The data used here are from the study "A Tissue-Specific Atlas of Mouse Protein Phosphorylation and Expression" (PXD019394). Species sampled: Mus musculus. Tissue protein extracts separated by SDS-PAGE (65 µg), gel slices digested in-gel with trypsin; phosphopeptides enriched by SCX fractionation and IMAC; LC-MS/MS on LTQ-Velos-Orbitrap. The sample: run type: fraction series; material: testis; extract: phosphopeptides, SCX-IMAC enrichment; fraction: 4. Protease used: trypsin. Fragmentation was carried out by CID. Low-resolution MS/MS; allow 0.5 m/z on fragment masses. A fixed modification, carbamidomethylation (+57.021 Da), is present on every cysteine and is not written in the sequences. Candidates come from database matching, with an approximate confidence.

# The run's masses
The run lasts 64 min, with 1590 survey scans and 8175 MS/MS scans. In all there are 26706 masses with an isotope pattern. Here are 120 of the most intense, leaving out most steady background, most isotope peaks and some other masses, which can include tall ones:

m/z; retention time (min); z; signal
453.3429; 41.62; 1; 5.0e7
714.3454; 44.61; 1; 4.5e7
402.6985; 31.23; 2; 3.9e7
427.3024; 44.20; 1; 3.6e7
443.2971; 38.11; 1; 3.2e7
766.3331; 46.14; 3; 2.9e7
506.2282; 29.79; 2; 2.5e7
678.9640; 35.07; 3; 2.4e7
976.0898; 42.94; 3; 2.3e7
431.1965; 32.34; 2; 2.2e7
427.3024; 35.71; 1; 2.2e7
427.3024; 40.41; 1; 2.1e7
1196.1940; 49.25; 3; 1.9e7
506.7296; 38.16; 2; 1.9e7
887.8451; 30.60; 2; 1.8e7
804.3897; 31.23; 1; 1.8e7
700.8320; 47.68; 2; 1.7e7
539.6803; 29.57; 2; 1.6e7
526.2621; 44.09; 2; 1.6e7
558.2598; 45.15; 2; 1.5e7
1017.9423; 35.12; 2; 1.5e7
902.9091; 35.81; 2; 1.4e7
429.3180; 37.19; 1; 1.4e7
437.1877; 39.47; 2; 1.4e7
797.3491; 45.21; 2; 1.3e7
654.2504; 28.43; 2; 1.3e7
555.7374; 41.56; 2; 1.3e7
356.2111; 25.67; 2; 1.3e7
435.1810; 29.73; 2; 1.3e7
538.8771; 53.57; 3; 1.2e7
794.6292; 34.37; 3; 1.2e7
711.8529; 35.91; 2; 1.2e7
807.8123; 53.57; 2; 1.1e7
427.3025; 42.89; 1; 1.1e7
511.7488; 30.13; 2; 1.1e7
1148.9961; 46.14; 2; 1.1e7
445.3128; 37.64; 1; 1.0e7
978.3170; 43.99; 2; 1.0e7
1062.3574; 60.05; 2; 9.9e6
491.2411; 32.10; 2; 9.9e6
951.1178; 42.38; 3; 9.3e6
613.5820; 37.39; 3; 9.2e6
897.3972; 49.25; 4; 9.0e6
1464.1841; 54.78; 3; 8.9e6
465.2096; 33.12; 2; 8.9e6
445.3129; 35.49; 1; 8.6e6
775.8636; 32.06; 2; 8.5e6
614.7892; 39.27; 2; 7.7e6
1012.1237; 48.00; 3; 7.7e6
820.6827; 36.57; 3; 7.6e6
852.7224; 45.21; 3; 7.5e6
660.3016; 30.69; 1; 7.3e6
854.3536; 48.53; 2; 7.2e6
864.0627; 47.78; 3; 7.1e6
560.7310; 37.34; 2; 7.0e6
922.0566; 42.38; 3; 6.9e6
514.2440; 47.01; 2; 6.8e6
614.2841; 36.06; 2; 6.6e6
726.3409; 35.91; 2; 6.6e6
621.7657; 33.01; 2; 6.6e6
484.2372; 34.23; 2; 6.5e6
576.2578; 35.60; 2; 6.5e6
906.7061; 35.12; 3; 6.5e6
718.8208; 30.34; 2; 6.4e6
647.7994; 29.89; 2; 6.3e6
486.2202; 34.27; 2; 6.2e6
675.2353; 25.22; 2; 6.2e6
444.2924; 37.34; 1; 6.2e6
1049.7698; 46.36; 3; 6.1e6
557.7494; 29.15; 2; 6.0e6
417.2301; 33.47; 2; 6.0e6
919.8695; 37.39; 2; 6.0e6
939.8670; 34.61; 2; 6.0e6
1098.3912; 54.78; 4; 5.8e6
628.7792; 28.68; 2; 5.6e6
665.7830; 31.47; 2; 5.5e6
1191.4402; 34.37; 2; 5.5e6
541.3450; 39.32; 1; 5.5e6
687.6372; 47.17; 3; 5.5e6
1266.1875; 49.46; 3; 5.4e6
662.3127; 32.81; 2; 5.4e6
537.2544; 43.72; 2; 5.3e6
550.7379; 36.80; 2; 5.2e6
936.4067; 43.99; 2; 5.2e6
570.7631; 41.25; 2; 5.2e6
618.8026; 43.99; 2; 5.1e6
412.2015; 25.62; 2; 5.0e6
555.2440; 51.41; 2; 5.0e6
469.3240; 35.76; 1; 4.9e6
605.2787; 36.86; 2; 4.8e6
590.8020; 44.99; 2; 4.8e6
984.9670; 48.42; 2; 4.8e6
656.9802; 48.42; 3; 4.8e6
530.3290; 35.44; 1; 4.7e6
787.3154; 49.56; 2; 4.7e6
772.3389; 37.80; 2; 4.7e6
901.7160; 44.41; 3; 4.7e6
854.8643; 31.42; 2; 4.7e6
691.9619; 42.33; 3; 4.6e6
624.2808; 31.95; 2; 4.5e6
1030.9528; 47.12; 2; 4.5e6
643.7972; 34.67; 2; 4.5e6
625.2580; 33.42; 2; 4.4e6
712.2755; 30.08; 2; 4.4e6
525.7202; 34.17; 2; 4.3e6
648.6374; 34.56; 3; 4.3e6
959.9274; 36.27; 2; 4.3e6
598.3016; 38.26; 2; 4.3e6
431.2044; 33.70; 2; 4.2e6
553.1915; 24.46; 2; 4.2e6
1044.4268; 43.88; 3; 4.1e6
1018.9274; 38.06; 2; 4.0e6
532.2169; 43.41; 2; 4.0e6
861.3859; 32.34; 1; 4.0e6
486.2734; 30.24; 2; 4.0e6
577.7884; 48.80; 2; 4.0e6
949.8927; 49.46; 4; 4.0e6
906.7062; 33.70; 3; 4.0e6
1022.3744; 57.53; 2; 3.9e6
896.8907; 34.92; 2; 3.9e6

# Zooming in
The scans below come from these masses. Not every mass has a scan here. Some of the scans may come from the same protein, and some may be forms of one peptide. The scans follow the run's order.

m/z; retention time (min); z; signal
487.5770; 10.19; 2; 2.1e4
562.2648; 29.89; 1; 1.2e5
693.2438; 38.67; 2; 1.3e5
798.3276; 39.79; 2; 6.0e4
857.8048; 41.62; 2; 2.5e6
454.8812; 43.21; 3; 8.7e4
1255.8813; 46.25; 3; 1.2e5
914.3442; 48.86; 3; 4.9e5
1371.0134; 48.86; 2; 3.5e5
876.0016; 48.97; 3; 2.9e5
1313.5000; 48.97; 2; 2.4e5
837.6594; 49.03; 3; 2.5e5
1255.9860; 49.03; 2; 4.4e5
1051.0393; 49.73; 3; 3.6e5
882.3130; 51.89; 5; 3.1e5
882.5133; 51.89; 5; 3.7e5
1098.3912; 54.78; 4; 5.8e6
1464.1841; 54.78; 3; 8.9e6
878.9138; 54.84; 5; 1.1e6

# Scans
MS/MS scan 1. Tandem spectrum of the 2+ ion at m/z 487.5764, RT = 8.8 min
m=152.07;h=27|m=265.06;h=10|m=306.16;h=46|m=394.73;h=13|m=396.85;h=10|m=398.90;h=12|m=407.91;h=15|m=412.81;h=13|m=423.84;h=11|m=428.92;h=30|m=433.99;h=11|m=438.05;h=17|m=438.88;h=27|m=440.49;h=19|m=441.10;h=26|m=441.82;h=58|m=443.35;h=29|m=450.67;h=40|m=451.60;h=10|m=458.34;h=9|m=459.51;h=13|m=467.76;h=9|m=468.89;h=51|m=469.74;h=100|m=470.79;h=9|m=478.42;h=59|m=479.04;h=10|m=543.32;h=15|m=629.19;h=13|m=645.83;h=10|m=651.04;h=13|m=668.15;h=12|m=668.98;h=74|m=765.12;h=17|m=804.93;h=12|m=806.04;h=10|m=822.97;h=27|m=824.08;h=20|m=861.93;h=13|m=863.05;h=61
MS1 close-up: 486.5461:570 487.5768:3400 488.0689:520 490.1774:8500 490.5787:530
Matched peaks: nothing assigned
Rank 1: unidentified

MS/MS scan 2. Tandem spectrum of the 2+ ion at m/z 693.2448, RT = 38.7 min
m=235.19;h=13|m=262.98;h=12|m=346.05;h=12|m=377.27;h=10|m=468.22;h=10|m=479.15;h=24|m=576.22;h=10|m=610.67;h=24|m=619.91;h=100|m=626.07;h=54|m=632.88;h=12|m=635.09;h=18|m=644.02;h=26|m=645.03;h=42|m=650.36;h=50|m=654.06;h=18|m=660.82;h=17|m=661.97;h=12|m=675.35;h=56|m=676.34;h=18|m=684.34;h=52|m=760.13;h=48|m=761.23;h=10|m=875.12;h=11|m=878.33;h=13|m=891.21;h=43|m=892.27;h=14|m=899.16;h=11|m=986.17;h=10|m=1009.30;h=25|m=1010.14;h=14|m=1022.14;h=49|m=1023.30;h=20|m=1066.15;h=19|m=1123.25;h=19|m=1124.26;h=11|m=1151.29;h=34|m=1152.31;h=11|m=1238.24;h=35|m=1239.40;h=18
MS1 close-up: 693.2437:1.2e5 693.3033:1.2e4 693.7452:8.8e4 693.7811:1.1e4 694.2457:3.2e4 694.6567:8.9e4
Matched peaks: y2 +DE at 262.98, y6 at 645.03, y7 +D at 760.13, y8 +M at 891.21, y9 +M at 1022.14, y10 +E at 1151.29, y10(2+) at 576.22, y11 +S at 1238.24, b5 at 626.07, b8 +DHM at 1009.30, b9 +G at 1066.15, b10 +G at 1123.25, b3-18 at 346.05, y11-18(2+) or b11-18(2+) at 610.67, y11(2+) or b11(2+) at 619.91, precursor-18(2+) at 684.34, y7 M+1 at 761.23, y8 M+1 at 892.27, b8 M+1 at 1010.14, y9 M+1 at 1023.30, b10 M+1 at 1124.26, y10 M+1 at 1152.31, y11 M+1 at 1239.40
Rank 1: FSEMMDHMGGDE, very high

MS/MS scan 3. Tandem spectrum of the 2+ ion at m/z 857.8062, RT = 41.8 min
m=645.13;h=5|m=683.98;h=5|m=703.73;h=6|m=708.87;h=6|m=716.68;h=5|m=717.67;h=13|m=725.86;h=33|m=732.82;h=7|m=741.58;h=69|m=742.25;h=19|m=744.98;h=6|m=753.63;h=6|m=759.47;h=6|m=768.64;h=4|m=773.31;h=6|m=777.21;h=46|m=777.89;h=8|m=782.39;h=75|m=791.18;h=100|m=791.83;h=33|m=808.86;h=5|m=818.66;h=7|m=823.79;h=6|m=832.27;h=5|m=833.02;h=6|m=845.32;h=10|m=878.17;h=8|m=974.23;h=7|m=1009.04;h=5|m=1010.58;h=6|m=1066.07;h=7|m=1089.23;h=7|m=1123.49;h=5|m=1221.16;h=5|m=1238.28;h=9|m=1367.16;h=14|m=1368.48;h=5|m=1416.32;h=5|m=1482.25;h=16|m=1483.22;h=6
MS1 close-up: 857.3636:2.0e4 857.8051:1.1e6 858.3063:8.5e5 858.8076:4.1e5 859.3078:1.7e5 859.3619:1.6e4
Relative to scan 2, this peptide measures about 329.12 Da heavier. The peaks in common include that scan's b8 and b9. Shifted by that mass: that scan's y6 to 974.23 (y9 here), y7 to 1089.23 (y10 here).
Matched peaks: y9 at 974.23, y10 +D at 1089.23, b7 at 878.17, b8 +M at 1009.04, b9 +G at 1066.07, b11 +GD at 1238.28, b12 +E at 1367.16, b13 +D at 1482.25, b13(2+) at 741.58, b14(2+) +V at 791.18, b13 M+1 at 1483.22
Rank 1: FSEMMDHMGGDEDVD, very high

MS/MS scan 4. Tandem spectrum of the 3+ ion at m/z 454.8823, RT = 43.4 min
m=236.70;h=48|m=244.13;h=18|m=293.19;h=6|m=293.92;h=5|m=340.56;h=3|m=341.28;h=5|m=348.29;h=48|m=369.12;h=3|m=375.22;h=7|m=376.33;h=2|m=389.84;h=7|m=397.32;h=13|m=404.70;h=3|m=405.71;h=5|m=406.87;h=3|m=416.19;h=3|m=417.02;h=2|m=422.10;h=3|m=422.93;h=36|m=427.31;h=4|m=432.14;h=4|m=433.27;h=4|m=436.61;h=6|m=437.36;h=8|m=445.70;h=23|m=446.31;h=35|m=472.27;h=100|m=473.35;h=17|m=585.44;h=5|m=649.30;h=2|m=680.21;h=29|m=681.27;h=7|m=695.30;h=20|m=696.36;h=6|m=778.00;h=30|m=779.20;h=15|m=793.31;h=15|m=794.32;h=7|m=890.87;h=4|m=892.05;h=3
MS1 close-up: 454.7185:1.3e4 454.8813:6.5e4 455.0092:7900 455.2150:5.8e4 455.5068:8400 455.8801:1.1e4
Matched peaks: y3 +SLR at 375.22, y4 +P at 472.27, y4(2+) at 236.70, y5 +L at 585.44, y5(2+) at 293.19, b6 at 649.30, b7(2+) +E at 389.84, b8(2+) +L at 446.31, b7-98 at 680.21, b7-98(2+) at 340.56, b8-98 at 793.31, b8-98(2+) at 397.32, b8-18(2+) at 437.36, b9-98(2+) at 445.70, y3 M+1 at 376.33, y4 M+1 at 473.35, b7-98 M+1 at 681.27, b8-98 M+1 at 794.32
Rank 1: SES[+79.9663]PPAELPSLR, low; or S[+79.9663]ESPPAELPSLR, very low

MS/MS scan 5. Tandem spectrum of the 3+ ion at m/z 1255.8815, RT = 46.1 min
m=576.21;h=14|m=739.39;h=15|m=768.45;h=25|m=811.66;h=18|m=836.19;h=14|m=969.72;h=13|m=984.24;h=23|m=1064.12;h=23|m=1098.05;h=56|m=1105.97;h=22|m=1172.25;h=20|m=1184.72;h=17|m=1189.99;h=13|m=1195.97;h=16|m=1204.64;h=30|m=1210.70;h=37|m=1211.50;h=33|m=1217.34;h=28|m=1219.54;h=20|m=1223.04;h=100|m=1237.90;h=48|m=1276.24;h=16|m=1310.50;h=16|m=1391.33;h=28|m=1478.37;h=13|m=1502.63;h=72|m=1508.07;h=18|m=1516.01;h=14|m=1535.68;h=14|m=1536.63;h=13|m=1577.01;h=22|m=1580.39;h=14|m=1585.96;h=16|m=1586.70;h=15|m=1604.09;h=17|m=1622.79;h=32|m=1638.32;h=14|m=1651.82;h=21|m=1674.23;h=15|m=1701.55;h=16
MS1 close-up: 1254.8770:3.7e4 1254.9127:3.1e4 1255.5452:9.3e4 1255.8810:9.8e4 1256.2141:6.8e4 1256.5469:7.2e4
Matched peaks: y6 at 739.39, y9 +SSA at 984.24, y10 +N at 1098.05, y12 +VL at 1310.50, y14 +PQ at 1535.68, y14(2+) at 768.45, y15 +S at 1622.79, y20(2+) at 1064.12, y27(2+) at 1502.63, y28(2+) +S[+79.9663] at 1585.96, y29(2+) +M at 1651.82, y30(2+) +V at 1701.55, y31(3+) +I at 1172.25, b24(2+) at 1391.33, b30(2+) at 1674.23, b5-18 at 576.21, b28-98(2+) at 1508.07, b12 or b26(2+) at 1478.37, b13 or b29(2+) at 1638.32, precursor-98(3+) at 1223.04, y14 M+1 at 1536.63
Rank 1: SYIVMS[+79.9663]PES[+79.9663]PVKCSTQTSSPQVLNSSASYAENR selected as M+1, low; or SYIVMS[+79.9663]PESPVKCS[+79.9663]TQTSSPQVLNSSASYAENR selected as M+1, very low; or SYIVMS[+79.9663]PESPVKCSTQTSS[+79.9663]PQVLNSSASYAENR selected as M+1, very low; or S[+79.9663]YIVMSPES[+79.9663]PVKCSTQTSSPQVLNSSASYAENR selected as M+1, very low

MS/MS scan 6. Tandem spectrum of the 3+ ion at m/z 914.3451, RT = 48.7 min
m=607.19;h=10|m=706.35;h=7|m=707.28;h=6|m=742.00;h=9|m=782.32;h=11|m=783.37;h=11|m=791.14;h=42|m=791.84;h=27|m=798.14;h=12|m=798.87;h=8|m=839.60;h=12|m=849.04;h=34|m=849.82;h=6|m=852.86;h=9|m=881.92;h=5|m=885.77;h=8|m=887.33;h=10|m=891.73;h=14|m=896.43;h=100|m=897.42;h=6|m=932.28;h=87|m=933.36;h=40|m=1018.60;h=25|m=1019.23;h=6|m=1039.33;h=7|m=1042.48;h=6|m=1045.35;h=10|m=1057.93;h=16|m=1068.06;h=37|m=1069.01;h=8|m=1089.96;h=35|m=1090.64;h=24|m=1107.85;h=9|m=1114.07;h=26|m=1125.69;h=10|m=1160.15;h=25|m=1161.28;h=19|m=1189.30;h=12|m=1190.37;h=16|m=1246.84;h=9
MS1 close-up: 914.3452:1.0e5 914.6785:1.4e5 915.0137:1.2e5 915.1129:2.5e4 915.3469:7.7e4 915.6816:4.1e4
Matched peaks: y6 at 607.19, y7 +V at 706.35, y9 +PE at 932.28, y10 +L at 1045.35, b13(2+) at 742.00, b14(2+) +V at 791.14, b15(2+) +D at 849.04, b18(2+) +LPE at 1018.60, b19(2+) +V at 1068.06, b20(2+) +D at 1125.69, b23(2+) +GAD at 1246.84, b14-18(2+) at 782.32, b16-18(2+) at 896.43, y22(2+) or b22(2+) at 1189.30, y9 M+1 at 933.36
Rank 1: FSEMMDHMGGDEDVDLPEVDGADDD, high

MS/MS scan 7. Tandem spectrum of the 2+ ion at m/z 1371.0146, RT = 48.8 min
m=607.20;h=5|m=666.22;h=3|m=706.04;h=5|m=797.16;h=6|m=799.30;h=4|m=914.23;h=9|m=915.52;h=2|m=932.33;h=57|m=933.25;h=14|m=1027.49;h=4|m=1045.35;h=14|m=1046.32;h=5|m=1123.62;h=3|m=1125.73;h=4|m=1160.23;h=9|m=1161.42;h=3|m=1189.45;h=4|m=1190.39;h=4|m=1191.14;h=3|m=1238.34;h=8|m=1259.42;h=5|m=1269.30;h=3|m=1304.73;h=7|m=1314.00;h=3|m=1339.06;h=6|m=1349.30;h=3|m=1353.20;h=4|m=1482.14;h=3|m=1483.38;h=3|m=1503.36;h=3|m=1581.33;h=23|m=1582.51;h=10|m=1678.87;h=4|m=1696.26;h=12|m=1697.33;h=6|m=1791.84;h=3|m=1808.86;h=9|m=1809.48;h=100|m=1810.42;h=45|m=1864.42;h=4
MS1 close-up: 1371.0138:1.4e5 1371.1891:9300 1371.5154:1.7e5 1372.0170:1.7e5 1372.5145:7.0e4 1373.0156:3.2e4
The same neutral mass as scan 6, at another charge and at about the same time. Recurring here: that scan's y6, y7, y9 and y10.
Matched peaks: y6 at 607.20, y7 +V at 706.04, y9 +PE at 932.33, y10 +L at 1045.35, y11 +D at 1160.23, y12 +V at 1259.42, y14 +ED at 1503.36, b11 at 1238.34, b14 +EDV at 1581.33, b15 +D at 1696.26, b16 +L at 1809.48, y9-18 at 914.23, b12-18 at 1349.30, y9 M+1 at 933.25, y10 M+1 at 1046.32, y11 M+1 at 1161.42, b14 M+1 at 1582.51, b15 M+1 at 1697.33, b16 M+1 at 1810.42
Rank 1: FSEMMDHMGGDEDVDLPEVDGADDD, high

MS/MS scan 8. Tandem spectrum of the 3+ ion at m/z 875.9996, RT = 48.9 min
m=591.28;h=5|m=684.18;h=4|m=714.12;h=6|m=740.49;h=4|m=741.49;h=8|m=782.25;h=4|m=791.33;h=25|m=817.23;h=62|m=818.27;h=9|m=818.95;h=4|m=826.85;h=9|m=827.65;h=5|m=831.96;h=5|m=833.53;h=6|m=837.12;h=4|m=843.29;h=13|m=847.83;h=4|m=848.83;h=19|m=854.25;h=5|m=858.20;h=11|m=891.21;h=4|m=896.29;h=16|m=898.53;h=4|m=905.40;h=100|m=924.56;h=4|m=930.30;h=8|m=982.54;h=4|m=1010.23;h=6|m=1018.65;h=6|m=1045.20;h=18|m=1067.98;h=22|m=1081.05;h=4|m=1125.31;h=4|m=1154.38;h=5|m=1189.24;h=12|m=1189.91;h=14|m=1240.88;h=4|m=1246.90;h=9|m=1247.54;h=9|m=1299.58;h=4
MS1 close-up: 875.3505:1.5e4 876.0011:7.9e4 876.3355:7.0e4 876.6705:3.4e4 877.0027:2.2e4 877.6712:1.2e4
Against scan 6, this peptide measures about 115.04 Da lighter. Recurring here: scan 6's b14(2+), b15(2+), b19(2+), b20(2+) and b23(2+). Moved by the same mass, divided by the ion's charge: scan 6's b13(2+) to 684.18 (b12(2+) here), y7 to 591.28 (y6 here), y9 to 817.23 (y8 here), y10 to 930.30 (y9 here).
Matched peaks: y6 at 591.28, y8 +PE at 817.23, y9 +L at 930.30, y10 +D at 1045.20, b12(2+) at 684.18, b14(2+) +DV at 791.33, b15(2+) +D at 848.83, b16(2+) +L at 905.40, b19(2+) +PEV at 1067.98, b20(2+) +D at 1125.31, b22(2+) +GA at 1189.91, b23(2+) +D at 1246.90, b16-18(2+) at 896.29, y8 M+1 at 818.27
Rank 1: FSEMMDHMGGDEDVDLPEVDGADD, high

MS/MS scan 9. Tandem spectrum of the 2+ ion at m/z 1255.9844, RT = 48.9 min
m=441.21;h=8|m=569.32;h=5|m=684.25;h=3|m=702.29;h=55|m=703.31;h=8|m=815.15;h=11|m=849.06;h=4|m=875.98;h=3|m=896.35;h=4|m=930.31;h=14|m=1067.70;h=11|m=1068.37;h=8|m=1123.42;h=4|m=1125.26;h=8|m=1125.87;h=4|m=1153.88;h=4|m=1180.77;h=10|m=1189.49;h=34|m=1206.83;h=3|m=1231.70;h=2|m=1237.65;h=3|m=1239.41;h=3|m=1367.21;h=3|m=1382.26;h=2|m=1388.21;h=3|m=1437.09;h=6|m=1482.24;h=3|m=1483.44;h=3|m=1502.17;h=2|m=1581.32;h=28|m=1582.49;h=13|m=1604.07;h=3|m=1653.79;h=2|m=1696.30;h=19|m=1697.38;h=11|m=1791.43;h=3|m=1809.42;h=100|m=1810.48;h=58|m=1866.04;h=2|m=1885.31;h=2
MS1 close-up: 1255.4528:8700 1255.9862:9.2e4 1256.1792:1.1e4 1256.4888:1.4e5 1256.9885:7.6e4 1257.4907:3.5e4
Compared with scan 8, the neutral mass is about 115.02 Da lighter. Shared peaks include scan 8's b19(2+), b20(2+) and b22(2+). Moved by the same mass: scan 8's y8 to 702.29 (y7 here), y9 to 815.15 (y8 here), y10 to 930.31 (y9 here).
Matched peaks: y7 at 702.29, y8 +L at 815.15, y9 +D at 930.31, y13 at 1388.21, b10 at 1123.42, b12 +DE at 1367.21, b13 +D at 1482.24, b14 +V at 1581.32, b15 +D at 1696.30, b16 +L at 1809.42, b19(2+) +PEV at 1067.70, b20(2+) +D at 1125.26, b21(2+) +G at 1153.88, b22(2+) +A at 1189.49, b16-18 at 1791.43, y7 M+1 at 703.31, b14 M+1 at 1582.49, b15 M+1 at 1697.38, b16 M+1 at 1810.48
Rank 1: FSEMMDHMGGDEDVDLPEVDGAD, very high

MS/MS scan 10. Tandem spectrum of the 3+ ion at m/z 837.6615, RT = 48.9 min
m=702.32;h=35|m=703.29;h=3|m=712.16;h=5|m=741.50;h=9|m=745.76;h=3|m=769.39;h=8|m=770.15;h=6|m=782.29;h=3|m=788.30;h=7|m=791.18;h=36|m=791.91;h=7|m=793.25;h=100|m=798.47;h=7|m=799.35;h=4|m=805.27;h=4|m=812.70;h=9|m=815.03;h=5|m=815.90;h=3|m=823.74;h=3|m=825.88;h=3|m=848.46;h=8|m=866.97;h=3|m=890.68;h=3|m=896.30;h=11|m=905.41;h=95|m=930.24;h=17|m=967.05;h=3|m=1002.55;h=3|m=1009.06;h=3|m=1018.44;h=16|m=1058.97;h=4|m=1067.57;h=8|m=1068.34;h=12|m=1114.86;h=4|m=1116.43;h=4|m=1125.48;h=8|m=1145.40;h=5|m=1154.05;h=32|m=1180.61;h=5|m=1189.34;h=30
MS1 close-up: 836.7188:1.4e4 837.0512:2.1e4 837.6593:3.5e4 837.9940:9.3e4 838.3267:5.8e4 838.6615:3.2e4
Same neutral mass as scan 9, at another charge and at about the same time. Shared peaks include scan 9's b20(2+), b21(2+), b22(2+), y7 and y9.
Matched peaks: y7 at 702.32, y9 +DL at 930.24, b14(2+) at 791.18, b16(2+) +DL at 905.41, b18(2+) +PE at 1018.44, b19(2+) +V at 1068.34, b20(2+) +D at 1125.48, b21(2+) +G at 1154.05, b22(2+) +A at 1189.34, b16-18(2+) at 896.30, b13(2+) or b6 at 741.50, y7 M+1 at 703.29
Rank 1: FSEMMDHMGGDEDVDLPEVDGAD, high

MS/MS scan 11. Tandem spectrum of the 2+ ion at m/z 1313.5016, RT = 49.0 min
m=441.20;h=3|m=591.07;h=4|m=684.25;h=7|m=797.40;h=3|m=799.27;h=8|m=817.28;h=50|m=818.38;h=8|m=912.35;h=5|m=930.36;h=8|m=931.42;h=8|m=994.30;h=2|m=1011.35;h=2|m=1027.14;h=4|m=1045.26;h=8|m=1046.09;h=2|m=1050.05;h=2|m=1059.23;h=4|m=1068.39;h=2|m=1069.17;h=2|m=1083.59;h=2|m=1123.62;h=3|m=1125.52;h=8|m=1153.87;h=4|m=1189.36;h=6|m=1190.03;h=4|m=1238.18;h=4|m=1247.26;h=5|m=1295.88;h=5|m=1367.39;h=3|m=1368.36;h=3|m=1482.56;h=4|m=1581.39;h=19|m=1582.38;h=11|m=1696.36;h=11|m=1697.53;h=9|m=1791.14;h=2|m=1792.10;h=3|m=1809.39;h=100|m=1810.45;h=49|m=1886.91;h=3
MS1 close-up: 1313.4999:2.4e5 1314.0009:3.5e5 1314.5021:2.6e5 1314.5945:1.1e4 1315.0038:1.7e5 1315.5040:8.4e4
Same neutral mass as scan 8, in a different charge state and at about the same time. Shared peaks include scan 8's b12(2+), b20(2+), y6, y8, y9 and y10.
Matched peaks: y6 at 591.07, y8 +PE at 817.28, y9 +L at 930.36, y10 +D at 1045.26, b11 at 1238.18, b12 +E at 1367.39, b12(2+) at 684.25, b13 +D at 1482.56, b14 +V at 1581.39, b15 +D at 1696.36, b16 +L at 1809.39, b20(2+) at 1125.52, b21(2+) +G at 1153.87, b22(2+) +A at 1189.36, y8-18 at 799.27, y9-18 at 912.35, y10-18 at 1027.14, y8 M+1 at 818.38, y10 M+1 at 1046.09, b12 M+1 at 1368.36, b14 M+1 at 1582.38, b15 M+1 at 1697.53, b16 M+1 at 1810.45
Rank 1: FSEMMDHMGGDEDVDLPEVDGADD, very high

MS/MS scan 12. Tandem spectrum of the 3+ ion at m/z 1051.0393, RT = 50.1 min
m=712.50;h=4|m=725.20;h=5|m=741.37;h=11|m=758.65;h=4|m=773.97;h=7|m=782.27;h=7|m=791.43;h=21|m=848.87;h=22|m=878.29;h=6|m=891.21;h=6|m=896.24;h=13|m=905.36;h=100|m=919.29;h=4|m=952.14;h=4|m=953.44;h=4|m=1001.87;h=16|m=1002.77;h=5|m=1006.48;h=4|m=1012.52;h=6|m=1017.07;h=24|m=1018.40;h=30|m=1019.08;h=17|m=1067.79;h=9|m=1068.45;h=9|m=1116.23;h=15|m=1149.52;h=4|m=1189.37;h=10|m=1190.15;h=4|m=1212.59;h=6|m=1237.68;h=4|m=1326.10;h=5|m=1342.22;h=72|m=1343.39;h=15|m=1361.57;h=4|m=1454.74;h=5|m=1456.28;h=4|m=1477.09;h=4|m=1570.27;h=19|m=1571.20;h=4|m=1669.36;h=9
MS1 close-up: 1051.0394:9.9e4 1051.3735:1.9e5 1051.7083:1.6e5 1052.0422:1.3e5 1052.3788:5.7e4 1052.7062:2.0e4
Against scan 7, the neutral mass is about 410.08 Da heavier. Moved by the same mass: scan 7's y6 to 1017.07 (y9 here), y7 to 1116.23 (y10 here), y9 to 1342.22 (y12 here), y11 to 1570.27 (y14 here), y12 to 1669.36 (y15 here).
Matched peaks: y6 at 773.97, y9 +DGA at 1017.07, y10 +V at 1116.23, y12 +PE at 1342.22, y14 +DL at 1570.27, y15 +V at 1669.36, b7 at 878.29, b14(2+) at 791.43, b15(2+) +D at 848.87, b16(2+) +L at 905.36, b19(2+) +PEV at 1067.79, b22(2+) +DGA at 1189.37, y9-98 at 919.29, b14-18(2+) at 782.27, b16-18(2+) at 896.24, b13(2+) or b6 at 741.37, y12 M+1 at 1343.39, y14 M+1 at 1571.20
Rank 1: FSEMMDHMGGDEDVDLPEVDGADDDS[+79.9663]QD, high

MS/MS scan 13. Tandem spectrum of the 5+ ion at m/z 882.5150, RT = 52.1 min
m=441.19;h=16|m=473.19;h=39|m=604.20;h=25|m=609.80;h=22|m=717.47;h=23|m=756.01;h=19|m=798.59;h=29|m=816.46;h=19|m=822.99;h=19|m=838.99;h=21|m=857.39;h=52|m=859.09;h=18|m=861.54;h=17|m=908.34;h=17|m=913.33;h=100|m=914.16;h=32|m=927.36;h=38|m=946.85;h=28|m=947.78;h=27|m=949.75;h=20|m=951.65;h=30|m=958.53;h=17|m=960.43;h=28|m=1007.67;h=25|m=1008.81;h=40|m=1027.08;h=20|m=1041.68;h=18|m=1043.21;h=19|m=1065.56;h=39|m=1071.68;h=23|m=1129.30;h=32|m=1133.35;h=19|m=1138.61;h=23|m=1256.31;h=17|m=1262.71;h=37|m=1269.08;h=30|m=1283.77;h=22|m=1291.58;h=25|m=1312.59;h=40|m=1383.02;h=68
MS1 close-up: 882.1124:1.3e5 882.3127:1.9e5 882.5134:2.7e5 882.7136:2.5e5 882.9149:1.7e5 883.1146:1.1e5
Matched peaks: y4 at 473.19, y5 +M at 604.20, y7 +EK at 861.54, y15(2+) at 949.75, y22(2+) at 1291.58, b16(2+) at 913.33, b20(2+) at 1133.35, b24(2+) at 1312.59, b36(3+) at 1383.02, y16-98(2+) or y8-18 at 958.53, y19(2+) or y20-98(2+) at 1129.30
Rank 1: FSEMMDHM[+15.9949]GGDEDVDLPEVDGADDDS[+79.9663]QDS[+79.9663]DDEKMPDLE selected as M+2, very low; or FSEMM[+15.9949]DHMGGDEDVDLPEVDGADDDS[+79.9663]QDS[+79.9663]DDEKMPDLE selected as M+2, very low; or FSEM[+15.9949]MDHMGGDEDVDLPEVDGADDDS[+79.9663]QDS[+79.9663]DDEKMPDLE selected as M+2, very low

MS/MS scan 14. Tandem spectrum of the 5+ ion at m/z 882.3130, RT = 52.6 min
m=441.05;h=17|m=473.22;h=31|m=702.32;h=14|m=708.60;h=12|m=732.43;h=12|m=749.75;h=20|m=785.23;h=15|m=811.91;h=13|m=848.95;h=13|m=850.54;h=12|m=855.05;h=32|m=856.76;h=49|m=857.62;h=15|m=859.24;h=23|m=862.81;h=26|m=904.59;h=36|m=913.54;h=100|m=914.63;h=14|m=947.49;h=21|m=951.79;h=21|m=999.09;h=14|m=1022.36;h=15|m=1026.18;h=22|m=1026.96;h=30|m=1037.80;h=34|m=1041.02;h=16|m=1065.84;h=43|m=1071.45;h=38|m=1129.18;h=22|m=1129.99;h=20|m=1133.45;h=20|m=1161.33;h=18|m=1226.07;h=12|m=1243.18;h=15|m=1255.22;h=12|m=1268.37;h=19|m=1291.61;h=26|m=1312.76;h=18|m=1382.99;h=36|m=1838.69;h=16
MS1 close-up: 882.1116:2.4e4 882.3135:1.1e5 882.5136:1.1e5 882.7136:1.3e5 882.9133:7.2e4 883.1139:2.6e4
Matched peaks: y4 at 473.22, y6 +KM at 732.43, y18(2+) at 1071.45, y19(2+) +D at 1129.18, y21(2+) +EV at 1243.18, y22(2+) +P at 1291.61, b13(2+) at 749.75, b15(2+) +VD at 856.76, b16(2+) +L at 913.54, b20(2+) at 1133.45, b23(2+) +GAD at 1255.22, b24(2+) +D at 1312.76, b36(3+) at 1382.99, y12-98(2+) at 702.32, y18-98(2+) at 1022.36, precursor-98(5+) at 862.81
Rank 1: FSEMMDHM[+15.9949]GGDEDVDLPEVDGADDDS[+79.9663]QDS[+79.9663]DDEKMPDLE selected as M+1, very low; or FSEMM[+15.9949]DHMGGDEDVDLPEVDGADDDS[+79.9663]QDS[+79.9663]DDEKMPDLE selected as M+1, very low; or FSEM[+15.9949]MDHMGGDEDVDLPEVDGADDDS[+79.9663]QDS[+79.9663]DDEKMPDLE selected as M+1, very low

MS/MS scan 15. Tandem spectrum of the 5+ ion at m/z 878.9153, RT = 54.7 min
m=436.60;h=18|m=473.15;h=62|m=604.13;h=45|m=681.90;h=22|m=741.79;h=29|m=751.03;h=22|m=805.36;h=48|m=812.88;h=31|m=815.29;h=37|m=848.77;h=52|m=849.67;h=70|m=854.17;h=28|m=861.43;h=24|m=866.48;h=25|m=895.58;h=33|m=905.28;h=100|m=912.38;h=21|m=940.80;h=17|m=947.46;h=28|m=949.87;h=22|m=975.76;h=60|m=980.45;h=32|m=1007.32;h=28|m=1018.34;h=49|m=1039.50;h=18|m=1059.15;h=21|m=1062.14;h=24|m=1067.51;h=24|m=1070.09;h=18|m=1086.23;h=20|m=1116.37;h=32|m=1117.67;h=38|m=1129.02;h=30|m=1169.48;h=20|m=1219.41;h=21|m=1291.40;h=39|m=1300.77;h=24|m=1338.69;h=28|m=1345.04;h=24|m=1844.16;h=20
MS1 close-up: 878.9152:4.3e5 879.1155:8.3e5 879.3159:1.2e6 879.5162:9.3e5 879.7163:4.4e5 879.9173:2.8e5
Compared with scan 6, this peptide measures about 1649.53 Da heavier. Recurring here: scan 6's b13(2+), b15(2+) and b18(2+).
Matched peaks: y4 at 473.15, y5 +M at 604.13, y7 +EK at 861.43, y15(2+) at 949.87, y16(2+) +D at 1007.32, y19(2+) +DGA at 1129.02, y22(2+) +PEV at 1291.40, b13(2+) at 741.79, b15(2+) +VD at 848.77, b16(2+) +L at 905.28, b18(2+) +PE at 1018.34, y20-18(2+) at 1169.48, b19-18(2+) at 1059.15, b20-18(2+) at 1116.37, b36-98(3+) at 1345.04
Rank 1: FSEMMDHMGGDEDVDLPEVDGADDDS[+79.9663]QDS[+79.9663]DDEKMPDLE, high

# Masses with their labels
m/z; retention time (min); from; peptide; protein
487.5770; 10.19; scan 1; no label; -
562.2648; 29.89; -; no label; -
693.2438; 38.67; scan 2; FSEMMDHMGGDE; Ptges3
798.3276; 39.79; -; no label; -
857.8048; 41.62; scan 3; FSEMMDHMGGDEDVD; Ptges3
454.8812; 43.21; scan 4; SES[+79.9663]PPAELPSLR (site uncertain); Trip12
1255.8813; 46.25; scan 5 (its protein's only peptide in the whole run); SYIVMS[+79.9663]PES[+79.9663]PVKCSTQTSSPQVLNSSASYAENR selected as M+1 (only a guess); Zbtb44, if the peptide is right (rests on one peptide)
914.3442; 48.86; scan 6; FSEMMDHMGGDEDVDLPEVDGADDD; Ptges3
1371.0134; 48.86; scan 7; FSEMMDHMGGDEDVDLPEVDGADDD; Ptges3
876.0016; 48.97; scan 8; FSEMMDHMGGDEDVDLPEVDGADD; Ptges3
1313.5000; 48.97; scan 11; FSEMMDHMGGDEDVDLPEVDGADD; Ptges3
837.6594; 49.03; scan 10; FSEMMDHMGGDEDVDLPEVDGAD; Ptges3
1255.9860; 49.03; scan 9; FSEMMDHMGGDEDVDLPEVDGAD; Ptges3
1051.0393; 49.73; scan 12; FSEMMDHMGGDEDVDLPEVDGADDDS[+79.9663]QD; Ptges3
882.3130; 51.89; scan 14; FSEMMDHM[+15.9949]GGDEDVDLPEVDGADDDS[+79.9663]QDS[+79.9663]DDEKMPDLE selected as M+1 (site uncertain); Ptges3
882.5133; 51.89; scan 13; FSEMMDHM[+15.9949]GGDEDVDLPEVDGADDDS[+79.9663]QDS[+79.9663]DDEKMPDLE selected as M+2 (site uncertain); Ptges3
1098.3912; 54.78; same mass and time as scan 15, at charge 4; FSEMMDHMGGDEDVDLPEVDGADDDS[+79.9663]QDS[+79.9663]DDEKMPDLE; Ptges3
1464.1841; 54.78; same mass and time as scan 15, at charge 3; FSEMMDHMGGDEDVDLPEVDGADDDS[+79.9663]QDS[+79.9663]DDEKMPDLE; Ptges3
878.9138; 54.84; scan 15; FSEMMDHMGGDEDVDLPEVDGADDDS[+79.9663]QDS[+79.9663]DDEKMPDLE; Ptges3

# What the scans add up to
- Scans 2, 3, 6, 7, 8, 9, 10, 11, 12, 13, 14 and 15: 7 peptides of Prostaglandin E synthase 3 (Ptges3, Q9R0Q7). These scans cover residues 123-160 of its 160 residues.